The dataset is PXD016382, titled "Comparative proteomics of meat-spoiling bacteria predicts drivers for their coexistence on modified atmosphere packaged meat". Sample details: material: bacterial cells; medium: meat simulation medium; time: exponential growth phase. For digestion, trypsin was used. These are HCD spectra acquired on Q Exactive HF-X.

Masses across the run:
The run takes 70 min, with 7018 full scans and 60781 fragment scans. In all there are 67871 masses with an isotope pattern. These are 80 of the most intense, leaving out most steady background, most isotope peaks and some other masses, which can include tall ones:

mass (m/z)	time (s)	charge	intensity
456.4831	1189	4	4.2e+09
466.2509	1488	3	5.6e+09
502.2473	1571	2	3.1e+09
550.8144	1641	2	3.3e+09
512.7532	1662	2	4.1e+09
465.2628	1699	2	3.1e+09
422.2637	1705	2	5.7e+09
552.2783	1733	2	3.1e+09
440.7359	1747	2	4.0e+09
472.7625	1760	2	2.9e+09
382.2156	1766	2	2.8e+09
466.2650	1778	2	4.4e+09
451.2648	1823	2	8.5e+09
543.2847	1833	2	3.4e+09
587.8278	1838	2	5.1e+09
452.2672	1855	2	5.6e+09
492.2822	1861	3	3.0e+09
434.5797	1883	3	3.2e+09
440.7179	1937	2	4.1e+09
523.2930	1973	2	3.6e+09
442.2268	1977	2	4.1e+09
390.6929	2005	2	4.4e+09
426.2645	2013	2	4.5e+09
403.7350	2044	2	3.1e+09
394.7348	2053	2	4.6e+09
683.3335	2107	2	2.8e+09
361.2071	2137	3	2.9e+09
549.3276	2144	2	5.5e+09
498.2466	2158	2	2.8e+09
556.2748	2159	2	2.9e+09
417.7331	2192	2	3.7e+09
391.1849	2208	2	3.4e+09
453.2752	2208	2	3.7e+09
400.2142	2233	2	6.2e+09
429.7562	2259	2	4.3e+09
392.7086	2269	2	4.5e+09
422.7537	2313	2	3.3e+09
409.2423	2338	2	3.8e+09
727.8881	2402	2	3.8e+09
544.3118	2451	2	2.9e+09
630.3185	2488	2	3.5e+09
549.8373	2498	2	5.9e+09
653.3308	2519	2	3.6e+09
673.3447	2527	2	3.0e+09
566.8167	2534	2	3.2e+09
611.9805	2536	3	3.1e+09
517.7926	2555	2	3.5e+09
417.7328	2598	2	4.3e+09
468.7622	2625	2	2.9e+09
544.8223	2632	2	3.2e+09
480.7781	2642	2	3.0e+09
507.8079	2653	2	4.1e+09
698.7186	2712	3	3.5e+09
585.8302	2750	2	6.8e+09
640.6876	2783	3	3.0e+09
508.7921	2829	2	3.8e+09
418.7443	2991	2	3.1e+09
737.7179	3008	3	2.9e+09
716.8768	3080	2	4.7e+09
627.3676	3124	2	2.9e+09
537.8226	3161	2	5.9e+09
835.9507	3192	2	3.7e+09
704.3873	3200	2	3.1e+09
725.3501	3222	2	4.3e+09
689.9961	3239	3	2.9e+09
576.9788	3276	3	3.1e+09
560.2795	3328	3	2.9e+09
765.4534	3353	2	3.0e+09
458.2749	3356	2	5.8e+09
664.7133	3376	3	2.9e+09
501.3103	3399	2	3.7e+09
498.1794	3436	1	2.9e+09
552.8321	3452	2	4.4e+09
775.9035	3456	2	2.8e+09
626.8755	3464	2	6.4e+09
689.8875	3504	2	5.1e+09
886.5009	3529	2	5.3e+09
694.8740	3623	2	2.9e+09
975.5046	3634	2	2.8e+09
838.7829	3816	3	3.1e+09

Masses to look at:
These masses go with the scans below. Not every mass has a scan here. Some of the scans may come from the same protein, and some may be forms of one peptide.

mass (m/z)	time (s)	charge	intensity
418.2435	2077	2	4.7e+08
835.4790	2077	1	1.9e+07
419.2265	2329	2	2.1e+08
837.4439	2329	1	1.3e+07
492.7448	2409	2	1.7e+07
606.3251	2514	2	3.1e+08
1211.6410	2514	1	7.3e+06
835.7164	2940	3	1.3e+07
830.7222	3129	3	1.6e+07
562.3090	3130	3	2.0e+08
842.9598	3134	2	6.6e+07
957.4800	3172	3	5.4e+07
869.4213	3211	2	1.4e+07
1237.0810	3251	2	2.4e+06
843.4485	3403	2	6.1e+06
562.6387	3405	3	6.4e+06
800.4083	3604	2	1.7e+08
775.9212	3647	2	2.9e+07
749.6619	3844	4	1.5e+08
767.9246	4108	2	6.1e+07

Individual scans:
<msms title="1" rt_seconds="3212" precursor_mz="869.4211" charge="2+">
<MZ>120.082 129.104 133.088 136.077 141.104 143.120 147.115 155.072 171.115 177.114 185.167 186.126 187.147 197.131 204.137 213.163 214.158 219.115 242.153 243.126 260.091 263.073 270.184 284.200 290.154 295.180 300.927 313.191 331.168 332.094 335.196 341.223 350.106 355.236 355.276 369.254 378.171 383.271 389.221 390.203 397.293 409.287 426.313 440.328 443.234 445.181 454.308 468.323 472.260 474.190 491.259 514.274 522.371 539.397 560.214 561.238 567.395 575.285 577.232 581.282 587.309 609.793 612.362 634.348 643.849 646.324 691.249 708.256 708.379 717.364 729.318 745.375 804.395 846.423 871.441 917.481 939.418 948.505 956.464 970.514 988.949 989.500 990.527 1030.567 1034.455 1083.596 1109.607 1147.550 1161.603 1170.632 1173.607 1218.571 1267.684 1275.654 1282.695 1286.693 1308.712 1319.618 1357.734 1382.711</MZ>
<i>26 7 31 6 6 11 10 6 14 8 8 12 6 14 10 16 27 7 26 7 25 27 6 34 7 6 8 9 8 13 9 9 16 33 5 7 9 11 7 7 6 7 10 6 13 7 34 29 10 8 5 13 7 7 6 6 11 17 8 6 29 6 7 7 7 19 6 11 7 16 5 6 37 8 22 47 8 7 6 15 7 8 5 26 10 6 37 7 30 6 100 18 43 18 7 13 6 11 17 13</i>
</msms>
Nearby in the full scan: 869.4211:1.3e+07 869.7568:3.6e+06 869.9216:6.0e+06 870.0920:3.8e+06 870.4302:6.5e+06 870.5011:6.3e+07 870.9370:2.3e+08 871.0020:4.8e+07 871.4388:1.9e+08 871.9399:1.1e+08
Top hit: M(+15.99)DSLNMILSAAGQQDK
Confidence in the match: confident
From: Beta-phosphoglucomutase (pgmB, A0AB35G1B1)
Fragment annotation:
129.104 → y1-H2O
147.115 → y1
263.073 → b2
332.094 → b3-H2O
350.106 → b3
390.203 → y3
445.181 → b4-H2O
560.214 → b5-NH3
575.285 → y5
577.232 → b5
646.324 → y6
691.249 → b6-NH3
717.364 → y7
804.395 → y8
917.481 → y9
1030.567 → y10
1161.603 → y11
1275.654 → y12
Another precursor seems to contribute: QIAFAVVGDGEAETGPSMTSWHSTK [z=3] - b2 242.153, b3 313.191, y3 335.196, y4 472.260, y6 745.375, y7 846.423, y11 1218.571, y12 1319.618

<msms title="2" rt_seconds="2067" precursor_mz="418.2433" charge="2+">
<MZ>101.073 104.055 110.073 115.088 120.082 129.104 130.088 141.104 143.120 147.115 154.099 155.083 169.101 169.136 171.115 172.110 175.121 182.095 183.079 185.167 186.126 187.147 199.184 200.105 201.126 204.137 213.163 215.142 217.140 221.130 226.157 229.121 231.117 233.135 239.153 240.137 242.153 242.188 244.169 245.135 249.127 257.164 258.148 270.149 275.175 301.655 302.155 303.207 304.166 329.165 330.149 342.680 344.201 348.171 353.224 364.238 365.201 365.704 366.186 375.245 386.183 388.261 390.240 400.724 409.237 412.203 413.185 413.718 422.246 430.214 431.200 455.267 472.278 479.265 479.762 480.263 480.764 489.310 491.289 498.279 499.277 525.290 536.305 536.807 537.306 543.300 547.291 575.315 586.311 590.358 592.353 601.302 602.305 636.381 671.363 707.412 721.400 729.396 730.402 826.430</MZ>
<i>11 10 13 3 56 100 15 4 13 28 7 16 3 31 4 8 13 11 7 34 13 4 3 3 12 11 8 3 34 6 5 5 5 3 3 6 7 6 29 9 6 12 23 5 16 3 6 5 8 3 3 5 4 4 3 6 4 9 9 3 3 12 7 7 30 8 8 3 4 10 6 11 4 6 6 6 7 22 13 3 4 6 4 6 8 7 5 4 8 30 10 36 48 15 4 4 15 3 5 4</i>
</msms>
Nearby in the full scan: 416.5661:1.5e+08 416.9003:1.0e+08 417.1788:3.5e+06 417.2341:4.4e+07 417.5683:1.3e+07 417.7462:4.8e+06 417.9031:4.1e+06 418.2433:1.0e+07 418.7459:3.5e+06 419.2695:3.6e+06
Top hit: QAFTIQK
Confidence in the match: confident
From: Beta-phosphoglucomutase (pgmB, A0AB35G1B1)
Fragment annotation:
101.073 → a1
120.082 → immonium F
129.104 → y1-H2O
130.088 → y1-NH3
147.115 → y1
172.110 → a2
182.095 → b2-H2O
183.079 → b2-NH3
200.105 → b2
257.164 → y2-H2O
258.148 → y2-NH3
275.175 → y2
329.165 → b3-H2O
330.149 → b3-NH3
388.261 → y3
409.237 → precursor-H2O^2+
430.214 → b4-H2O
431.200 → b4-NH3
472.278 → y4-NH3
489.310 → y4
543.300 → b5-H2O
636.381 → y5
671.363 → b6-H2O
707.412 → y6

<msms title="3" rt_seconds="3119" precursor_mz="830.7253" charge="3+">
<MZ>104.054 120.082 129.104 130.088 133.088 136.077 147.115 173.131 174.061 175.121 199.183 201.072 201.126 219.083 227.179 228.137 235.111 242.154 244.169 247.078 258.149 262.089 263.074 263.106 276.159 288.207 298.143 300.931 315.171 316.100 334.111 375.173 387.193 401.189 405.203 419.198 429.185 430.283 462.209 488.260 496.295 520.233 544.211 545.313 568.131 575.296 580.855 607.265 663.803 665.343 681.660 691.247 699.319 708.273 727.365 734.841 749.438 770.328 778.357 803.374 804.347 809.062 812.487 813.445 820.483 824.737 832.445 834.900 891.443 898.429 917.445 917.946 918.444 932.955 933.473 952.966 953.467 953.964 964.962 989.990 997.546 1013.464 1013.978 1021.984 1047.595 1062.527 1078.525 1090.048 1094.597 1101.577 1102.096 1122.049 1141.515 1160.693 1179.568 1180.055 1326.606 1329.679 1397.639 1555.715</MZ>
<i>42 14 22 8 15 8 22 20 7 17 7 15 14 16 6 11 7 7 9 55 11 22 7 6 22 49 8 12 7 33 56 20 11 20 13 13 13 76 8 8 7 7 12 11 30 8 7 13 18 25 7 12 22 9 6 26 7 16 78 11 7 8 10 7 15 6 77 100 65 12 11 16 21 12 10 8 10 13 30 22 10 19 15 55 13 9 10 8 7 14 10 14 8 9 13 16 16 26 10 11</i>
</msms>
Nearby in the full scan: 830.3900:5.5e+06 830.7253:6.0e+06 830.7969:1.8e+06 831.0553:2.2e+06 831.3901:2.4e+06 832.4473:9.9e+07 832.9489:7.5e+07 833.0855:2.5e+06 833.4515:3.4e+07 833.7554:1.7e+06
Top hit: MDSLNM(+15.99)ILSAAGQQDKYSDEEK isolated at M+1
Confidence in the match: confident
From: Beta-phosphoglucomutase (pgmB, A0AB35G1B1)
Fragment annotation:
104.054 → immonium M
129.104 → y1-H2O
130.088 → y1-NH3
136.077 → immonium Y
147.115 → y1
173.131 → int(SL-CO)
199.183 → int(IL-CO)
201.126 → int(SL)
219.083 → a2
227.179 → int(IL)
228.137 → int(LN)
247.078 → b2
258.149 → y2-H2O
262.089 → int(NM(+15.99))
276.159 → y2
315.171 → int(SLN)
316.100 → b3-H2O
334.111 → b3
375.173 → int(LNM(+15.99))
387.193 → y3-H2O
405.203 → y3
429.185 → b4-H2O
462.209 → int(SLNM(+15.99))
488.260 → int(LNM(+15.99)I)
520.233 → y4
544.211 → b5-NH3
607.265 → y5
663.803 → y11^2+
691.247 → b6-NH3
699.319 → y12^2+
708.273 → b6
734.841 → y13^2+
770.328 → y6
778.357 → y14^2+
834.900 → y15^2+
891.443 → y16^2+
898.429 → y7
964.962 → y17^2+
989.990 → y18-CH4SO^2+
1013.464 → y18-NH3^2+
1021.984 → y18^2+
1078.525 → y19^2+
1090.048 → y20-CH4SO^2+
1122.049 → y20^2+
1141.515 → y9
1179.568 → y21^2+
1326.606 → y11
1397.639 → y12
1555.715 → y14

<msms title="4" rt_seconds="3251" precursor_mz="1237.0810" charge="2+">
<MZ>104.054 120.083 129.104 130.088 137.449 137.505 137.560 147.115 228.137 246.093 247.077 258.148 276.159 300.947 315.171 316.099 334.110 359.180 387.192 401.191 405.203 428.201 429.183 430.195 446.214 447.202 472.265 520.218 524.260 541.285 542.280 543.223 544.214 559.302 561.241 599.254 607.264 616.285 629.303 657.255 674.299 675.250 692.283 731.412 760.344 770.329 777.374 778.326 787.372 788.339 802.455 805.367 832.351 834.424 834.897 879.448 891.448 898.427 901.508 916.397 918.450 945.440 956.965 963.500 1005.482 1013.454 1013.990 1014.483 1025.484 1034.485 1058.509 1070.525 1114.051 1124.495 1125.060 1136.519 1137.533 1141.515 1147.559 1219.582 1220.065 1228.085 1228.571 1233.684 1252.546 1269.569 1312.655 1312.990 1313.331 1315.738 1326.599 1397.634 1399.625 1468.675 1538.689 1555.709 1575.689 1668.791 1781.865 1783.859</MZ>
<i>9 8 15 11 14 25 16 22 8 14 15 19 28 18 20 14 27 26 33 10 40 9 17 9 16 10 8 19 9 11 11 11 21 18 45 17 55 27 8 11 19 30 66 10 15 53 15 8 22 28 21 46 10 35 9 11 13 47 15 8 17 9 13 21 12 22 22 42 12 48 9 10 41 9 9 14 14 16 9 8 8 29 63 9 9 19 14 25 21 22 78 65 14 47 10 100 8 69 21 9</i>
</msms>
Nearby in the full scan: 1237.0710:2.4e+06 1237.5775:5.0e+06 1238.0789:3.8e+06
Top hit: MDSLNMILSAAGQQDKYSDEEK
Confidence in the match: confident
From: Beta-phosphoglucomutase (pgmB, A0AB35G1B1)
Fragment annotation:
104.054 → immonium M
129.104 → y1-H2O
130.088 → y1-NH3
147.115 → y1
228.137 → int(LN)
246.093 → int(NM)
247.077 → b2
258.148 → y2-H2O
276.159 → y2
315.171 → int(SLN)
316.099 → b3-H2O
334.110 → b3
359.180 → int(LNM)
387.192 → y3-H2O
405.203 → y3
429.183 → b4-H2O
446.214 → int(SLNM)
447.202 → b4
472.265 → int(LNMI)
543.223 → b5-H2O
544.214 → b5-NH3
561.241 → b5
607.264 → y5
675.250 → b6-NH3
692.283 → b6
770.329 → y6
777.374 → a7
788.339 → b7-NH3
805.367 → b7
834.897 → y15^2+
891.448 → y16^2+
898.427 → y7
918.450 → b8
956.965 → y17^2+
1005.482 → b9
1013.454 → y8
1013.990 → y18^2+
1014.483 → y18^2+ 13C
1058.509 → b10-H2O
1070.525 → y19^2+
1114.051 → y20^2+
1124.495 → y9-NH3
1141.515 → y9
1147.559 → b11
1228.085 → precursor-H2O^2+
1228.571 → precursor-NH3^2+
1252.546 → y10-NH3
1269.569 → y10
1326.599 → y11
1397.634 → y12
1468.675 → y13
1538.689 → y14-NH3
1555.709 → y14
1668.791 → y15
1781.865 → y16

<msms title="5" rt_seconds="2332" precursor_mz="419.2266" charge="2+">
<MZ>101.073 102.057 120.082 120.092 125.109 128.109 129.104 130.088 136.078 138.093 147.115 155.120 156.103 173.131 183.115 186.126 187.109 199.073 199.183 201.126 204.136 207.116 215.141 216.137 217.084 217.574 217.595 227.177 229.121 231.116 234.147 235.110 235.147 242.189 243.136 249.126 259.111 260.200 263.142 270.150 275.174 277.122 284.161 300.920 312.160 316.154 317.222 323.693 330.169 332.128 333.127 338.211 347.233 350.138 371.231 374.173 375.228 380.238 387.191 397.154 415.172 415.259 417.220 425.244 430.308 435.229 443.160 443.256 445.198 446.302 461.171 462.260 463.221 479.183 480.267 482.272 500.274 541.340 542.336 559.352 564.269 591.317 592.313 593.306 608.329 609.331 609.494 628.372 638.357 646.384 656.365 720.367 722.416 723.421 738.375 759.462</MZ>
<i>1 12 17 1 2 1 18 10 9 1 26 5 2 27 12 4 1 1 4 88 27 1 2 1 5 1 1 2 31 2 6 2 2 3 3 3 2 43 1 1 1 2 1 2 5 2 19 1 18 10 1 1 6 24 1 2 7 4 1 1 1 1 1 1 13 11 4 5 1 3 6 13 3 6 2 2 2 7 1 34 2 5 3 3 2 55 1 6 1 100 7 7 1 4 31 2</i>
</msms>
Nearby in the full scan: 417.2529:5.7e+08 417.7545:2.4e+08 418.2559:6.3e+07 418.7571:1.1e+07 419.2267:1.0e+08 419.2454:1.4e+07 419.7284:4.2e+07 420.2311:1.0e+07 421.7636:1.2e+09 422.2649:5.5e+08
Top hit: VEFSDIK
Confidence in the match: confident
From: Beta-phosphoglucomutase (pgmB, A0AB35G1B1)
Fragment annotation:
102.057 → immonium E
120.082 → immonium F
129.104 → y1-H2O
130.088 → y1-NH3
147.115 → y1
201.126 → a2
229.121 → b2
242.189 → y2-H2O
260.200 → y2
316.154 → int(SDI)
332.128 → int(FSD-H2O)
350.138 → int(FSD)
375.228 → y3
435.229 → a4
462.260 → y4
463.221 → b4
479.183 → int(EFSD)
591.317 → y5-H2O
609.331 → y5
720.367 → y6-H2O
738.375 → y6

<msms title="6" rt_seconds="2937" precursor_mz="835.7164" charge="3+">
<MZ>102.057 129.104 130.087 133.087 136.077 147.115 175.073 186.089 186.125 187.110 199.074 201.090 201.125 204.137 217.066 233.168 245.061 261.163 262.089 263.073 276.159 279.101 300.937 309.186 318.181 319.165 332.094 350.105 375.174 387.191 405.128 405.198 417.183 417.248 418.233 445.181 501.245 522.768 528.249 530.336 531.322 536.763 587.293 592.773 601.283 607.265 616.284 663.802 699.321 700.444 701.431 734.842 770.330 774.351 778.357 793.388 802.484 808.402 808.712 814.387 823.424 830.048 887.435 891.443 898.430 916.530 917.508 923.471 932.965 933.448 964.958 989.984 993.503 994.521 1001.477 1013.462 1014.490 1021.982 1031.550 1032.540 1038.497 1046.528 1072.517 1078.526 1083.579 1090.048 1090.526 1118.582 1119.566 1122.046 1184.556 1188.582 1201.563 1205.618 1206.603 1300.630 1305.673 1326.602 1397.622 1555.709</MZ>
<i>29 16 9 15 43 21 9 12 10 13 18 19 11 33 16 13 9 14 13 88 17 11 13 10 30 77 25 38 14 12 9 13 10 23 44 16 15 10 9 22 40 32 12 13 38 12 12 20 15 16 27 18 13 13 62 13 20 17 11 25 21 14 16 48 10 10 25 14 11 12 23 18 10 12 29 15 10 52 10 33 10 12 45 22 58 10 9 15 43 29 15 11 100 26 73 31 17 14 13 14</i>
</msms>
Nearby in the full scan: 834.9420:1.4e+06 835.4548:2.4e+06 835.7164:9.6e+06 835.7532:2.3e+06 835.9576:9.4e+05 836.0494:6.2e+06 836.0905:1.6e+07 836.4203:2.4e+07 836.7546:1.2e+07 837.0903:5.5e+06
Relative to scan 4, this peptide measures about 31.98 Da heavier. The peaks in common include that scan's y2, y5, y6, y7, y8, y11, y14 and y16^2+.
Top hit: M(+15.99)DSLNM(+15.99)ILSAAGQQDKYSDEEK
Confidence in the match: confident
From: Beta-phosphoglucomutase (pgmB, A0AB35G1B1)
Fragment annotation:
102.057 → immonium E
129.104 → y1-H2O
130.087 → y1-NH3
136.077 → immonium Y
147.115 → y1
199.074 → b2-CH4SO
245.061 → b2-H2O
263.073 → b2
276.159 → y2
332.094 → b3-H2O
350.105 → b3
375.174 → int(LNM(+15.99))
387.191 → y3-H2O
445.181 → b4-H2O
607.265 → y5
663.802 → y11^2+
699.321 → y12^2+
734.842 → y13^2+
770.330 → y6
778.357 → y14^2+
814.387 → precursor-CH4SO^3+
830.048 → precursor-NH3^3+
891.443 → y16^2+
898.430 → y7
932.965 → y17-CH4SO^2+
964.958 → y17^2+
989.984 → y18-CH4SO^2+
1013.462 → y8
1021.982 → y18^2+
1046.528 → y19-CH4SO^2+
1078.526 → y19^2+
1090.048 → y20-CH4SO^2+
1122.046 → y20^2+
1300.630 → b13-CH4SO
1326.602 → y11
1555.709 → y14

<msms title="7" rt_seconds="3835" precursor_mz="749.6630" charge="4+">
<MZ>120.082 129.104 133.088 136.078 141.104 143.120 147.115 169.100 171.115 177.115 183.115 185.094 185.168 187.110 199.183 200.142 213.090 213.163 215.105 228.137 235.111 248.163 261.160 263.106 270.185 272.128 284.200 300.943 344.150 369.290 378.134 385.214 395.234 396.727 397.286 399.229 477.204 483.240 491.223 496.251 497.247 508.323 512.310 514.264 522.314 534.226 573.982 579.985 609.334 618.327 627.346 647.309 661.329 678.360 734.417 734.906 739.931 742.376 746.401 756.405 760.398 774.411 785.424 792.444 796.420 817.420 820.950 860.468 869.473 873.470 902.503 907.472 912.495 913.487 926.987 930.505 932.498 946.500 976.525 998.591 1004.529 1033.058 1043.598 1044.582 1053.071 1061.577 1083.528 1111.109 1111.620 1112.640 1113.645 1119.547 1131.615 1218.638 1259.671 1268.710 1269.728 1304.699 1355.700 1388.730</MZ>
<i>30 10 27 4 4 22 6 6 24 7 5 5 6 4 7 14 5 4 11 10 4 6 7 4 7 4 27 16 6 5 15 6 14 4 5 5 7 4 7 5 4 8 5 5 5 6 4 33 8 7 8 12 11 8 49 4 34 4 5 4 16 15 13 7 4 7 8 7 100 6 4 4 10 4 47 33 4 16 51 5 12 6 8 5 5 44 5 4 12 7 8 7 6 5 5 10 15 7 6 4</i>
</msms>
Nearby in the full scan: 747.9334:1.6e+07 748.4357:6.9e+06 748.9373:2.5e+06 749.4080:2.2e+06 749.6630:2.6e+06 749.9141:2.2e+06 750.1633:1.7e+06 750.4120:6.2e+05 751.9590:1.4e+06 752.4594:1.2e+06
Top hit: LGIIDDFVGIVDPATLSHGKPDPEIFTK isolated at M+1
Confidence in the match: confident
From: Beta-phosphoglucomutase (pgmB, A0AB35G1B1)
Fragment annotation:
120.082 → immonium F
129.104 → y1-H2O
141.104 → int(PA-CO)
143.120 → a2
147.115 → y1
169.100 → int(PA)
171.115 → b2
185.094 → int(DP-CO)
185.168 → int(IV-CO)
187.110 → int(VD-CO)
213.090 → int(DP)
213.163 → int(IV)
215.105 → int(VD)
235.111 → int(DF-CO)
248.163 → y2
263.106 → int(DF)
270.185 → int(VGI)
284.200 → b3
344.150 → int(IDD)
369.290 → a4
378.134 → int(DDF)
385.214 → int(GIVD)
395.234 → y3
397.286 → b4
399.229 → int(GIID)
477.204 → int(DDFV)
491.223 → int(IDDF)
508.323 → y4
512.310 → b5
579.985 → y16^3+
609.334 → b6-H2O
618.327 → y17^3+
627.346 → b6
678.360 → y12^2+
734.417 → y6
734.906 → y13^2+
756.405 → b7-H2O
774.411 → b7
785.424 → y14^2+
820.950 → y15^2+
860.468 → y16-H2O^2+
869.473 → y16^2+
902.503 → a9
912.495 → b9-H2O
926.987 → y17^2+
930.505 → b9
946.500 → y8
976.525 → y18^2+
1033.058 → y19^2+
1043.598 → b10
1053.071 → y20-NH3^2+
1061.577 → y20^2+
1111.109 → y21^2+
1111.620 → y21^2+ 13C
1131.615 → y10
1355.700 → y12

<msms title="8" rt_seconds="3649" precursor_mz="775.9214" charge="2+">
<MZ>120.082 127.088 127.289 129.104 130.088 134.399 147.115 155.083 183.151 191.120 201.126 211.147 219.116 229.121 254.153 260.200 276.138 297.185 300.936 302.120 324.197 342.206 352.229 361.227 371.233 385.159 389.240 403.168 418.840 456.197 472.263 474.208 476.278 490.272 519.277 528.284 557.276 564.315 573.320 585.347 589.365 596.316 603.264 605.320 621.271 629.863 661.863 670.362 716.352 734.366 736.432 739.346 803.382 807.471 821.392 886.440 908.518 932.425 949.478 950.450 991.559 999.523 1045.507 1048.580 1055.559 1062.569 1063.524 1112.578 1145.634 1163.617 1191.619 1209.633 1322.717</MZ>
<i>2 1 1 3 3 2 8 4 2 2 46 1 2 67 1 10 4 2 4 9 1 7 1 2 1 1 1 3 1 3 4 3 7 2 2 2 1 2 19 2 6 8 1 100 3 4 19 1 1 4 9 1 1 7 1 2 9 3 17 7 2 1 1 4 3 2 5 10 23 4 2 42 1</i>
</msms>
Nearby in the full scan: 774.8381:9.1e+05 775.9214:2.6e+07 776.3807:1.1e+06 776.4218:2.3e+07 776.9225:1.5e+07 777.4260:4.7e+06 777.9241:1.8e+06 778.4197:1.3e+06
Top hit: DILPGM(+15.99)TAFLSEIK
Confidence in the match: confident
From: Beta-phosphoglucomutase (pgmB, A0AB35G1B1)
Fragment annotation:
120.082 → immonium F
127.088 → int(PG-CO)
129.104 → y1-H2O
130.088 → y1-NH3
147.115 → y1
155.083 → int(PG)
183.151 → int(LP-CO)
191.120 → int(AF-CO)
201.126 → a2
211.147 → int(LP)
219.116 → int(AF)
229.121 → b2
260.200 → y2
302.120 → int(PGM(+15.99))
324.197 → b3-H2O
342.206 → b3
371.233 → y3-H2O
389.240 → y3
403.168 → int(PGM(+15.99)T)
474.208 → int(PGM(+15.99)TA)
476.278 → y4
519.277 → y9-H2O^2+
528.284 → y9^2+
573.320 → y11-CH4SO^2+
589.365 → y5
596.316 → y11-H2O^2+
605.320 → y11^2+
629.863 → y12-CH4SO^2+
661.863 → y12^2+
736.432 → y6
807.471 → y7
908.518 → y8
991.559 → y9-CH4SO
1048.580 → y10-CH4SO
1055.559 → y9
1112.578 → y10
1145.634 → y11-CH4SO
1191.619 → y11-H2O
1209.633 → y11
1322.717 → y12

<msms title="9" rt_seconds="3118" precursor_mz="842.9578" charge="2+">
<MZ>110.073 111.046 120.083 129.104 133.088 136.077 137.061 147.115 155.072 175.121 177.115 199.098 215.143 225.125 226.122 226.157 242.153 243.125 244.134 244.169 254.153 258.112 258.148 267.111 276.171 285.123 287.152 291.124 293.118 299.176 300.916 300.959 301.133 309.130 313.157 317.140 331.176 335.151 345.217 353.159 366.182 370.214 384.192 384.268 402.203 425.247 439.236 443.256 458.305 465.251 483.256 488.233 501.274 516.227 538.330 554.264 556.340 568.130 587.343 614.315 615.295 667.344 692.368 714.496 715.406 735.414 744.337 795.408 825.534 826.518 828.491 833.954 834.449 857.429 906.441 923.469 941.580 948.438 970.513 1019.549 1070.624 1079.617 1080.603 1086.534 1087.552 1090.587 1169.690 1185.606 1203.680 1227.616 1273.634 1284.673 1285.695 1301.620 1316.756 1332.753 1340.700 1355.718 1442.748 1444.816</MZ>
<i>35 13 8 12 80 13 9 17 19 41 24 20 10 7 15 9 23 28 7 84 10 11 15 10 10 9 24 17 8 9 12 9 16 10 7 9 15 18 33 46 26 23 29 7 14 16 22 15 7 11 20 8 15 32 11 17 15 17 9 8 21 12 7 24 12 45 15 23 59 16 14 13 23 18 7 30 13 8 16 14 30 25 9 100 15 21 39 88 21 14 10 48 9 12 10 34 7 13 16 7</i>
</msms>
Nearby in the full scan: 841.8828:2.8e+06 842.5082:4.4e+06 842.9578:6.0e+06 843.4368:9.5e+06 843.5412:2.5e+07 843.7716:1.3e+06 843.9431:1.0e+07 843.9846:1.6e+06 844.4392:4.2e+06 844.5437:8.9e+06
Top hit: NTHYVELIQEITPK
Confidence in the match: confident
From: Beta-phosphoglucomutase (pgmB, A0AB35G1B1)
Fragment annotation:
110.073 → immonium H
129.104 → y1-H2O
136.077 → immonium Y
147.115 → y1
226.157 → y2-H2O
244.169 → y2
335.151 → b3-H2O
345.217 → y3
353.159 → b3
458.305 → y4
488.233 → a4
516.227 → b4
587.343 → y5
614.315 → b10^2+
615.295 → b5
715.406 → y6
735.414 → y12^2+
744.337 → b6
828.491 → y7
833.954 → precursor-H2O^2+
834.449 → precursor-NH3^2+
857.429 → b7
941.580 → y8
970.513 → b8
1070.624 → y9
1169.690 → y10
1227.616 → b10
1332.753 → y11
1340.700 → b11
Another precursor seems to contribute: GSVSAVVYQQLDYTR [z=2] - y1 175.121, b3 244.134, y2 276.171, b5 402.203, y3 439.236, b6 501.274, y4 554.264, y5 667.344, y6 795.408, y7 923.469, y8 1086.534, y9 1185.606, y10 1284.673, y11 1355.718, y12 1442.748

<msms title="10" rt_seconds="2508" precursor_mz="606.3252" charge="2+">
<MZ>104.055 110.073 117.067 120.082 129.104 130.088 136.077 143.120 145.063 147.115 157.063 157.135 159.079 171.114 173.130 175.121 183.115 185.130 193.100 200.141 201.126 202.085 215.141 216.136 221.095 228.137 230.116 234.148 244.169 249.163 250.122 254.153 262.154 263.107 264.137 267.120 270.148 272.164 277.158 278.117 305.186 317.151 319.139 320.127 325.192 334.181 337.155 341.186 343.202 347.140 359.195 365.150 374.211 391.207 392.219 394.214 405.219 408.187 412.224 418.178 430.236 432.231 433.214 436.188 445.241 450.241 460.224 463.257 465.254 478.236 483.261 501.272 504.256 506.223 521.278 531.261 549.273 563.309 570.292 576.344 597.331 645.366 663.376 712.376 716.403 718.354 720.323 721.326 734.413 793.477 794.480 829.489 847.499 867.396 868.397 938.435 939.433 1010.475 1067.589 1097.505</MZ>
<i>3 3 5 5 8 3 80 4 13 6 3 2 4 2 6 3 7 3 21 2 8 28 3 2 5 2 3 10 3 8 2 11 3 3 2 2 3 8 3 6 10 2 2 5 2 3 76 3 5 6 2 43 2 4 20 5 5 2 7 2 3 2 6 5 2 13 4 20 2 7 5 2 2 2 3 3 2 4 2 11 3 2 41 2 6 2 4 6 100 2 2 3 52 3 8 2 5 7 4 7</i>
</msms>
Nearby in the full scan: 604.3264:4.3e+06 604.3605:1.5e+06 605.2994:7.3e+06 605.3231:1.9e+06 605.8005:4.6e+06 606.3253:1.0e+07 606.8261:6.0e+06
Top hit: SGGYIASIASASK
Confidence in the match: confident
From: Beta-phosphoglucomutase (pgmB, A0AB35G1B1)
Fragment annotation:
117.067 → a2
129.104 → y1-H2O
130.088 → y1-NH3
136.077 → immonium Y
145.063 → b2
147.115 → y1
157.135 → int(IA-CO)
159.079 → int(AS)
185.130 → int(IA)
193.100 → int(GY-CO)
202.085 → b3
216.136 → y2-H2O
221.095 → int(GY)
230.116 → int(ASA)
234.148 → y2
249.163 → int(YI-CO)
277.158 → int(YI)
278.117 → int(GGY)
305.186 → y3
317.151 → int(ASAS)
334.181 → int(GYI)
337.155 → a4
347.140 → b4-H2O
359.195 → y8-NH3^2+
365.150 → b4
374.211 → y4-H2O
392.219 → y4
405.219 → int(GYIA)
450.241 → a5
460.224 → b5-H2O
463.257 → y5
478.236 → b5
521.278 → a6
531.261 → b6-H2O
549.273 → b6
576.344 → y6
645.366 → y7-H2O
663.376 → y7
716.403 → y8-H2O
734.413 → y8
829.489 → y9-H2O
847.499 → y9
1067.589 → y11
Another precursor seems to contribute: ISAAFDVDESR [z=2] - y1 175.121, b2 201.126, y2 262.154, b3 272.164, b4 343.202, y6 720.323, y7 867.396, y8 938.435

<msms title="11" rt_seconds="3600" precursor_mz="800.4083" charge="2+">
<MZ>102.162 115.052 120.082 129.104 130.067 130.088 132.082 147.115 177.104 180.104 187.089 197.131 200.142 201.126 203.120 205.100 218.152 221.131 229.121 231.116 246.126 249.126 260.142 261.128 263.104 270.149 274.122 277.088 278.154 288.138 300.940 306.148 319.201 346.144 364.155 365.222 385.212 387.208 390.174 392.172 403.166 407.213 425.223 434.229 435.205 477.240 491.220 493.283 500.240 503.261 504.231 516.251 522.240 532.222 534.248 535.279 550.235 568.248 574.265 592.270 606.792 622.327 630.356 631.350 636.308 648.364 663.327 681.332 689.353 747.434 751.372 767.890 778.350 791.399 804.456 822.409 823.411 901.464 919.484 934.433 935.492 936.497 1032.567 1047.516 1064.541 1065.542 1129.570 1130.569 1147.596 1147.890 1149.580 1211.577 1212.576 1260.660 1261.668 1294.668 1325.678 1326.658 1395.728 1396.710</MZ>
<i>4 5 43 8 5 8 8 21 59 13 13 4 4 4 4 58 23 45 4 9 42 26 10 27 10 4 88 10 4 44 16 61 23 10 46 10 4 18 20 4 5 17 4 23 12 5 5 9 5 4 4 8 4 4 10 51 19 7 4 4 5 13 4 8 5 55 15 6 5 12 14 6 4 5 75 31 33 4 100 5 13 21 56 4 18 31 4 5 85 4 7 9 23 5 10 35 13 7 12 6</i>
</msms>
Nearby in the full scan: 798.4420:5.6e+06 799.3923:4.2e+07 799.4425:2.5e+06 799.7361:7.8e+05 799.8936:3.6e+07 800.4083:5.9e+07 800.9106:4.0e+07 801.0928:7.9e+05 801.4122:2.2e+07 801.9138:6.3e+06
Top hit: GFTFDLDGVITDTAK
Confidence in the match: confident
From: Beta-phosphoglucomutase (pgmB, A0AB35G1B1)
Fragment annotation:
120.082 → immonium F
129.104 → y1-H2O
130.088 → y1-NH3
147.115 → y1
177.104 → a2
187.089 → b2-H2O
200.142 → y2-H2O
201.126 → y2-NH3
205.100 → b2
218.152 → y2
221.131 → int(FT-CO)
229.121 → int(DL)
231.116 → int(FT-H2O)
249.126 → int(FT)
263.104 → int(FD)
278.154 → a3
288.138 → b3-H2O
306.148 → b3
319.201 → y3
346.144 → int(TFD-H2O)
364.155 → int(TFD)
385.212 → int(LDGV)
434.229 → y4
435.205 → b4-H2O
477.240 → int(TFDL)
491.220 → int(FDLD)
535.279 → y5
550.235 → b5-H2O
568.248 → b5
630.356 → y6-H2O
648.364 → y6
663.327 → b6-H2O
681.332 → b6
689.353 → y13-H2O^2+
747.434 → y7
778.350 → b7-H2O
791.399 → precursor-H2O^2+
804.456 → y8
919.484 → y9
934.433 → b9-H2O
1032.567 → y10
1065.542 → b10
1130.569 → y11-NH3
1147.596 → y11
1294.668 → y12
1395.728 → y13
Another precursor seems to contribute: SWLM(+15.99)ELAEEQFAK [z=2] - b2 274.122, y3 365.222, b3 387.208, y4 493.283, b4 534.248, y5 622.327, y6 751.372, y7 822.409, y8 935.492, y9 1064.541, y10 1211.577

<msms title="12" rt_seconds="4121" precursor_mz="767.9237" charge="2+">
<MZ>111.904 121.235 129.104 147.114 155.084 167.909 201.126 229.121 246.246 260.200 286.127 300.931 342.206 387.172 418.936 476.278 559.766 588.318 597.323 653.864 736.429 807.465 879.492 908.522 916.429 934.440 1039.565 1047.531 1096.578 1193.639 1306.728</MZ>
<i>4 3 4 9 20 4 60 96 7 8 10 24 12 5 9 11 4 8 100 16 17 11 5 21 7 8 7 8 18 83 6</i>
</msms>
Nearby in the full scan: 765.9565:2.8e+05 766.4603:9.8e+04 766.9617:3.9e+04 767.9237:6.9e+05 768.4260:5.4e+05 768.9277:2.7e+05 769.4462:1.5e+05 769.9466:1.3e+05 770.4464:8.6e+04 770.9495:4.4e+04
Against scan 8, this peptide measures about 16.00 Da lighter. Recurring here: scan 8's b2, b3, y1, y2, y4, y6, y7 and y8. Moved by the same mass, divided by the ion's charge: that scan's y9 to 1039.565, y10 to 1096.578, y11 to 1193.639, y11^2+ to 597.323, y12 to 1306.728.
Top hit: DILPGMTAFLSEIK
Confidence in the match: confident
From: Beta-phosphoglucomutase (pgmB, A0AB35G1B1)
Fragment annotation:
129.104 → y1-H2O
147.114 → y1
155.084 → int(PG)
201.126 → a2
229.121 → b2
260.200 → y2
286.127 → int(PGM)
342.206 → b3
387.172 → int(PGMT)
476.278 → y4
588.318 → y11-H2O^2+
597.323 → y11^2+
653.864 → y12^2+
736.429 → y6
807.465 → y7
908.522 → y8
1039.565 → y9
1096.578 → y10
1193.639 → y11
1306.728 → y12

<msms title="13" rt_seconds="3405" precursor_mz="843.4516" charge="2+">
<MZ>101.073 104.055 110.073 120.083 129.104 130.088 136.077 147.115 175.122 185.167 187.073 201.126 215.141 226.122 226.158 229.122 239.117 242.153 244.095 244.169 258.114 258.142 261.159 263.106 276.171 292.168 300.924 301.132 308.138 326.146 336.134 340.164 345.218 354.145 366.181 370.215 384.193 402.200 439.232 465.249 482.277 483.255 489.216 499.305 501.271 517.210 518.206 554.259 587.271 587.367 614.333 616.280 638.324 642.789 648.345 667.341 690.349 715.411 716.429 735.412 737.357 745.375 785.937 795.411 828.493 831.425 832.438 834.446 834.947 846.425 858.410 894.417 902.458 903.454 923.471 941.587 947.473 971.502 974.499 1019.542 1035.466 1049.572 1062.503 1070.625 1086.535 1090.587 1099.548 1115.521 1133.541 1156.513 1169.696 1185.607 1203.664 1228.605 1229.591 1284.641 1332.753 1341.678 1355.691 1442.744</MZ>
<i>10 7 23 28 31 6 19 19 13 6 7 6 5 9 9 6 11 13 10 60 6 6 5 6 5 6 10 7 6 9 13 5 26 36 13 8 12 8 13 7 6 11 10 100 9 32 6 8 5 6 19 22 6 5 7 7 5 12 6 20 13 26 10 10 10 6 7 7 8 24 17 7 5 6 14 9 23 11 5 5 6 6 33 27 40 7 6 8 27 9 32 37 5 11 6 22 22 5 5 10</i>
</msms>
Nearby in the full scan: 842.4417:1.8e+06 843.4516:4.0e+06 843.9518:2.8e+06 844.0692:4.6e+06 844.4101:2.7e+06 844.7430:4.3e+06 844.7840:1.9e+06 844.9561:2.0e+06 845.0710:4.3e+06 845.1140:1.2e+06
Relative to scan 9, the neutral mass is about 0.99 Da heavier. The peaks in common include scan 9's y3, y6, y7, y8, y9, y10, y11 and y12^2+. Moved by the same mass: that scan's b3 to 354.145, b4 to 517.210, b5 to 616.280, b7 to 858.410, b8 to 971.502.
Top hit: N(+0.98)THYVELIQEITPK
Confidence in the match: confident
From: Beta-phosphoglucomutase (pgmB, A0AB35G1B1)
Fragment annotation:
101.073 → immonium Q
110.073 → immonium H
129.104 → y1-H2O
130.088 → y1-NH3
136.077 → immonium Y
147.115 → y1
226.158 → y2-H2O
244.169 → y2
326.146 → a3
336.134 → b3-H2O
345.218 → y3
354.145 → b3
489.216 → a4
517.210 → b4
616.280 → b5
715.411 → y6
735.412 → y12^2+
785.937 → y13^2+
828.493 → y7
834.446 → precursor-H2O^2+
834.947 → precursor-NH3^2+
858.410 → b7
941.587 → y8
971.502 → b8
1070.625 → y9
1099.548 → b9
1169.696 → y10
1228.605 → b10
1332.753 → y11
1341.678 → b11
1442.744 → b12

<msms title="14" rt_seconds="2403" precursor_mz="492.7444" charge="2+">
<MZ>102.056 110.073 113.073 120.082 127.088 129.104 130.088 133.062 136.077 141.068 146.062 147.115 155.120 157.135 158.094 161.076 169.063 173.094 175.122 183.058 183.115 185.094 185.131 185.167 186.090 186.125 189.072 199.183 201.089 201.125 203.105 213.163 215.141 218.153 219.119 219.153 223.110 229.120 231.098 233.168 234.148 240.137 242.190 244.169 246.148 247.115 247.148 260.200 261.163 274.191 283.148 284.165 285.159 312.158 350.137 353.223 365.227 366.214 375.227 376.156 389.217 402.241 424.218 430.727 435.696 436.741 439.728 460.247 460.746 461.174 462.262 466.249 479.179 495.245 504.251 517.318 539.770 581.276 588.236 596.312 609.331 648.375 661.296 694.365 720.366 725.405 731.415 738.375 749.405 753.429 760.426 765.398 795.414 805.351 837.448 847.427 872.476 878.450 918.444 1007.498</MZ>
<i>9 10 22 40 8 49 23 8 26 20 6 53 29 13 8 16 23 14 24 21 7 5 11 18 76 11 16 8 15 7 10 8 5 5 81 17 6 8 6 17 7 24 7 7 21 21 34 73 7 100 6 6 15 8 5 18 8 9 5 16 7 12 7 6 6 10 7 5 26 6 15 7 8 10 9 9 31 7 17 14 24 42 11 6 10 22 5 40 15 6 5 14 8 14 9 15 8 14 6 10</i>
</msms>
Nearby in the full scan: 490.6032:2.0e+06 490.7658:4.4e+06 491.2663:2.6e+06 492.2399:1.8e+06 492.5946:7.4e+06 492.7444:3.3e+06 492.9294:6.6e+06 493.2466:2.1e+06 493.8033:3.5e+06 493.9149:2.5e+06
Against scan 5, this peptide measures about 147.04 Da heavier. Shared peaks include scan 5's y1, y2, y3, y4, y5 and y6. Shifted by that mass: scan 5's b2 to 376.156 (b3 here).
Top hit: M(+15.99)VEFSDIK
Confidence in the match: confident
From: Beta-phosphoglucomutase (pgmB, A0AB35G1B1)
Fragment annotation:
102.056 → immonium E
120.082 → immonium F
129.104 → y1-H2O
130.088 → y1-NH3
147.115 → y1
183.115 → b2-CH4SO
219.119 → a2
242.190 → y2-H2O
247.115 → b2
260.200 → y2
312.158 → b3-CH4SO
350.137 → int(FSD)
375.227 → y3
376.156 → b3
460.746 → precursor-CH4SO^2+
462.262 → y4
609.331 → y5
720.366 → y6-H2O
738.375 → y6
837.448 → y7
Another precursor seems to contribute: ANVIAEETMKDVR [z=3] - y1 175.122, b2 186.090, y2 274.191, b3 285.159, y3 389.217, y4 517.318, y6 749.405, y7 878.450, y8 1007.498

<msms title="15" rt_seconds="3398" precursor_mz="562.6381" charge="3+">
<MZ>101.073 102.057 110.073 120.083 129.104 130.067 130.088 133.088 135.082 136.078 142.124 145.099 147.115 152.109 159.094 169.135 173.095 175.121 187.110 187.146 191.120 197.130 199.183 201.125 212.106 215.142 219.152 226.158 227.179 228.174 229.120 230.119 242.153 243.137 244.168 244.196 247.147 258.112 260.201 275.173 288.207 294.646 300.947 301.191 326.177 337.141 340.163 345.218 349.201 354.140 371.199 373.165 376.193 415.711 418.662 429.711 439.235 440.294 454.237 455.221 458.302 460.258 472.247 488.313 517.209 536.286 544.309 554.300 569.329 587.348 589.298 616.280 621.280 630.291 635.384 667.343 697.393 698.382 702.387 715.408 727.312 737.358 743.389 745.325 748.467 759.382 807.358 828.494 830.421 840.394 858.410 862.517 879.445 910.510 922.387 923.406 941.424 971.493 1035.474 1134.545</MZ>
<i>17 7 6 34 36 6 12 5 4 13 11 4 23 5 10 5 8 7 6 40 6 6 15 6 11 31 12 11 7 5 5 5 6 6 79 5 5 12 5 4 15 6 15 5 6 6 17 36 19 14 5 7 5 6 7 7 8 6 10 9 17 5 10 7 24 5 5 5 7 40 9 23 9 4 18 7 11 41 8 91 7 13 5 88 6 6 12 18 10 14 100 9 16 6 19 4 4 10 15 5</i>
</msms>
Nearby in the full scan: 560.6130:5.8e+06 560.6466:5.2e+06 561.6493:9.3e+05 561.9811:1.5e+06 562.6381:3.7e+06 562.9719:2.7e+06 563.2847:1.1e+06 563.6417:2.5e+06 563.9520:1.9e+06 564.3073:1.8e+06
The same neutral mass as scan 13, at another charge and at about the same time. The peaks in common include that scan's b5, b7, b8, y1, y2, y3, y6 and y7.
Top hit: N(+0.98)THYVELIQEITPK
Confidence in the match: confident
From: Beta-phosphoglucomutase (pgmB, A0AB35G1B1)
Fragment annotation:
101.073 → immonium Q
102.057 → immonium E
110.073 → immonium H
129.104 → y1-H2O
130.088 → y1-NH3
136.078 → immonium Y
147.115 → y1
187.146 → int(IT-CO)
197.130 → int(IT-H2O)
199.183 → int(LI-CO)
201.125 → int(VE-CO)
215.142 → int(IT)
226.158 → y2-H2O
227.179 → int(LI)
229.120 → int(VE)
242.153 → int(IQ)
243.137 → int(EL)
244.168 → y2
258.112 → int(QE)
345.218 → y3
349.201 → y6-H2O^2+
371.199 → int(IQE)
373.165 → b6^2+
429.711 → b7^2+
440.294 → y4-H2O
458.302 → y4
472.247 → int(QEIT)
517.209 → b4
587.348 → y5
616.280 → b5
697.393 → y6-H2O
698.382 → y6-NH3
715.408 → y6
727.312 → b6-H2O
745.325 → b6
828.494 → y7
840.394 → b7-H2O
858.410 → b7
971.493 → b8

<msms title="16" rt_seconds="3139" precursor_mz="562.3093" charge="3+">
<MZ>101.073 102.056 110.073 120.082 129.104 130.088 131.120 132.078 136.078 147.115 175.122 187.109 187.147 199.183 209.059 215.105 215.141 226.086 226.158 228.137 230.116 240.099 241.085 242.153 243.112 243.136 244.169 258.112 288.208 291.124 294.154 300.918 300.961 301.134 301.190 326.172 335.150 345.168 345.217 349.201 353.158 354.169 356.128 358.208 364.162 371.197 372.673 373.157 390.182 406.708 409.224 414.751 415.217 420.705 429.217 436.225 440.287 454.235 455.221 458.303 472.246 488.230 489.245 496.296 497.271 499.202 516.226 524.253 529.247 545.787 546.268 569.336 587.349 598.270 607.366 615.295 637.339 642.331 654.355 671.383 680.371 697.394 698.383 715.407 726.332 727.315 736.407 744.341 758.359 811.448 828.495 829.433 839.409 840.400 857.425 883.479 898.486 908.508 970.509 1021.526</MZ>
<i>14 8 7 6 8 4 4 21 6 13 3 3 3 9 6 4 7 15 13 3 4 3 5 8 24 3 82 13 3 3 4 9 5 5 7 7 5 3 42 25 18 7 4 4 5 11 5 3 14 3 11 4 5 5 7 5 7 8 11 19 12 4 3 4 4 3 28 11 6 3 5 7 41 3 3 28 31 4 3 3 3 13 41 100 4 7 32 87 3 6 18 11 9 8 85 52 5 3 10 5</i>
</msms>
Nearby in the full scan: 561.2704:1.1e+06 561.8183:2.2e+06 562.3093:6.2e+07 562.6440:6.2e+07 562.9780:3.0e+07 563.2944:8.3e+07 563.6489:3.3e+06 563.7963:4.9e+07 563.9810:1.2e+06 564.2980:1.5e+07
The same neutral mass as scan 9, at another charge and at about the same time. Shared peaks include scan 9's b8, y1, y2, y3, y4, y5, y6 and y7.
Top hit: NTHYVELIQEITPK
Confidence in the match: confident
From: Beta-phosphoglucomutase (pgmB, A0AB35G1B1)
Fragment annotation:
101.073 → immonium Q
102.056 → immonium E
110.073 → immonium H
129.104 → y1-H2O
130.088 → y1-NH3
136.078 → immonium Y
147.115 → y1
187.147 → int(IT-CO)
215.141 → int(IT)
226.158 → y2-H2O
230.116 → int(QE-CO)
240.099 → int(QE-H2O)
242.153 → int(IQ)
243.136 → int(EL)
244.169 → y2
258.112 → int(QE)
301.134 → int(HY)
335.150 → b3-H2O
345.217 → y3
349.201 → y6-H2O^2+
353.158 → b3
358.208 → y6^2+
364.162 → b6-NH3^2+
371.197 → int(IQE)
372.673 → b6^2+
414.751 → y7^2+
420.705 → b7-NH3^2+
429.217 → b7^2+
458.303 → y4
472.246 → int(QEIT)
488.230 → a4
499.202 → b4-NH3
516.226 → b4
529.247 → int(HYVE)
569.336 → y5-H2O
587.349 → y5
598.270 → b5-NH3
615.295 → b5
697.394 → y6-H2O
698.383 → y6-NH3
715.407 → y6
726.332 → b6-H2O
727.315 → b6-NH3
744.341 → b6
828.495 → y7
829.433 → a7
839.409 → b7-H2O
840.400 → b7-NH3
857.425 → b7
970.509 → b8
Another precursor seems to contribute: NQFVLDFSR [z=2] - y1 175.122, b2 243.112, b3 390.182, y3 409.224, y4 524.253, y5 637.339, y6 736.407, y7 883.479

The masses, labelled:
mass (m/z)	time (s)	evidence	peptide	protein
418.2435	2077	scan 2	QAFTIQK	pgmB
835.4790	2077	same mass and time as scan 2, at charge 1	QAFTIQK	pgmB
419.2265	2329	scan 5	VEFSDIK	pgmB
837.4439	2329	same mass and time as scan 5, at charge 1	VEFSDIK	pgmB
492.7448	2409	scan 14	M(+15.99)VEFSDIK	pgmB
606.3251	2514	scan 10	SGGYIASIASASK	pgmB
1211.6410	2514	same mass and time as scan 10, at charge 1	SGGYIASIASASK	pgmB
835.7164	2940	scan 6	M(+15.99)DSLNM(+15.99)ILSAAGQQDKYSDEEK	pgmB
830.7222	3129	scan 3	MDSLNM(+15.99)ILSAAGQQDKYSDEEK isolated at M+1	pgmB
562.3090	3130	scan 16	NTHYVELIQEITPK	pgmB
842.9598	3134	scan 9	NTHYVELIQEITPK	pgmB
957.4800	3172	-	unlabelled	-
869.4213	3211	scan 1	M(+15.99)DSLNMILSAAGQQDK	pgmB
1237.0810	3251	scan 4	MDSLNMILSAAGQQDKYSDEEK	pgmB
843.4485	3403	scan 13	N(+0.98)THYVELIQEITPK	pgmB
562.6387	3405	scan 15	N(+0.98)THYVELIQEITPK	pgmB
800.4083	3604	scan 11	GFTFDLDGVITDTAK	pgmB
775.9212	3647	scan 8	DILPGM(+15.99)TAFLSEIK	pgmB
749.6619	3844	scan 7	LGIIDDFVGIVDPATLSHGKPDPEIFTK isolated at M+1	pgmB
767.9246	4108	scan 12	DILPGMTAFLSEIK	pgmB

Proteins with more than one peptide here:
- Scans 1, 2, 3, 4, 5, 6, 7, 8, 9, 10, 11, 12, 13, 14, 15 and 16: 10 peptides of Beta-phosphoglucomutase (pgmB, A0AB35G1B1). These scans cover residues 1-23, 54-123 and 132-159 of its 226 residues.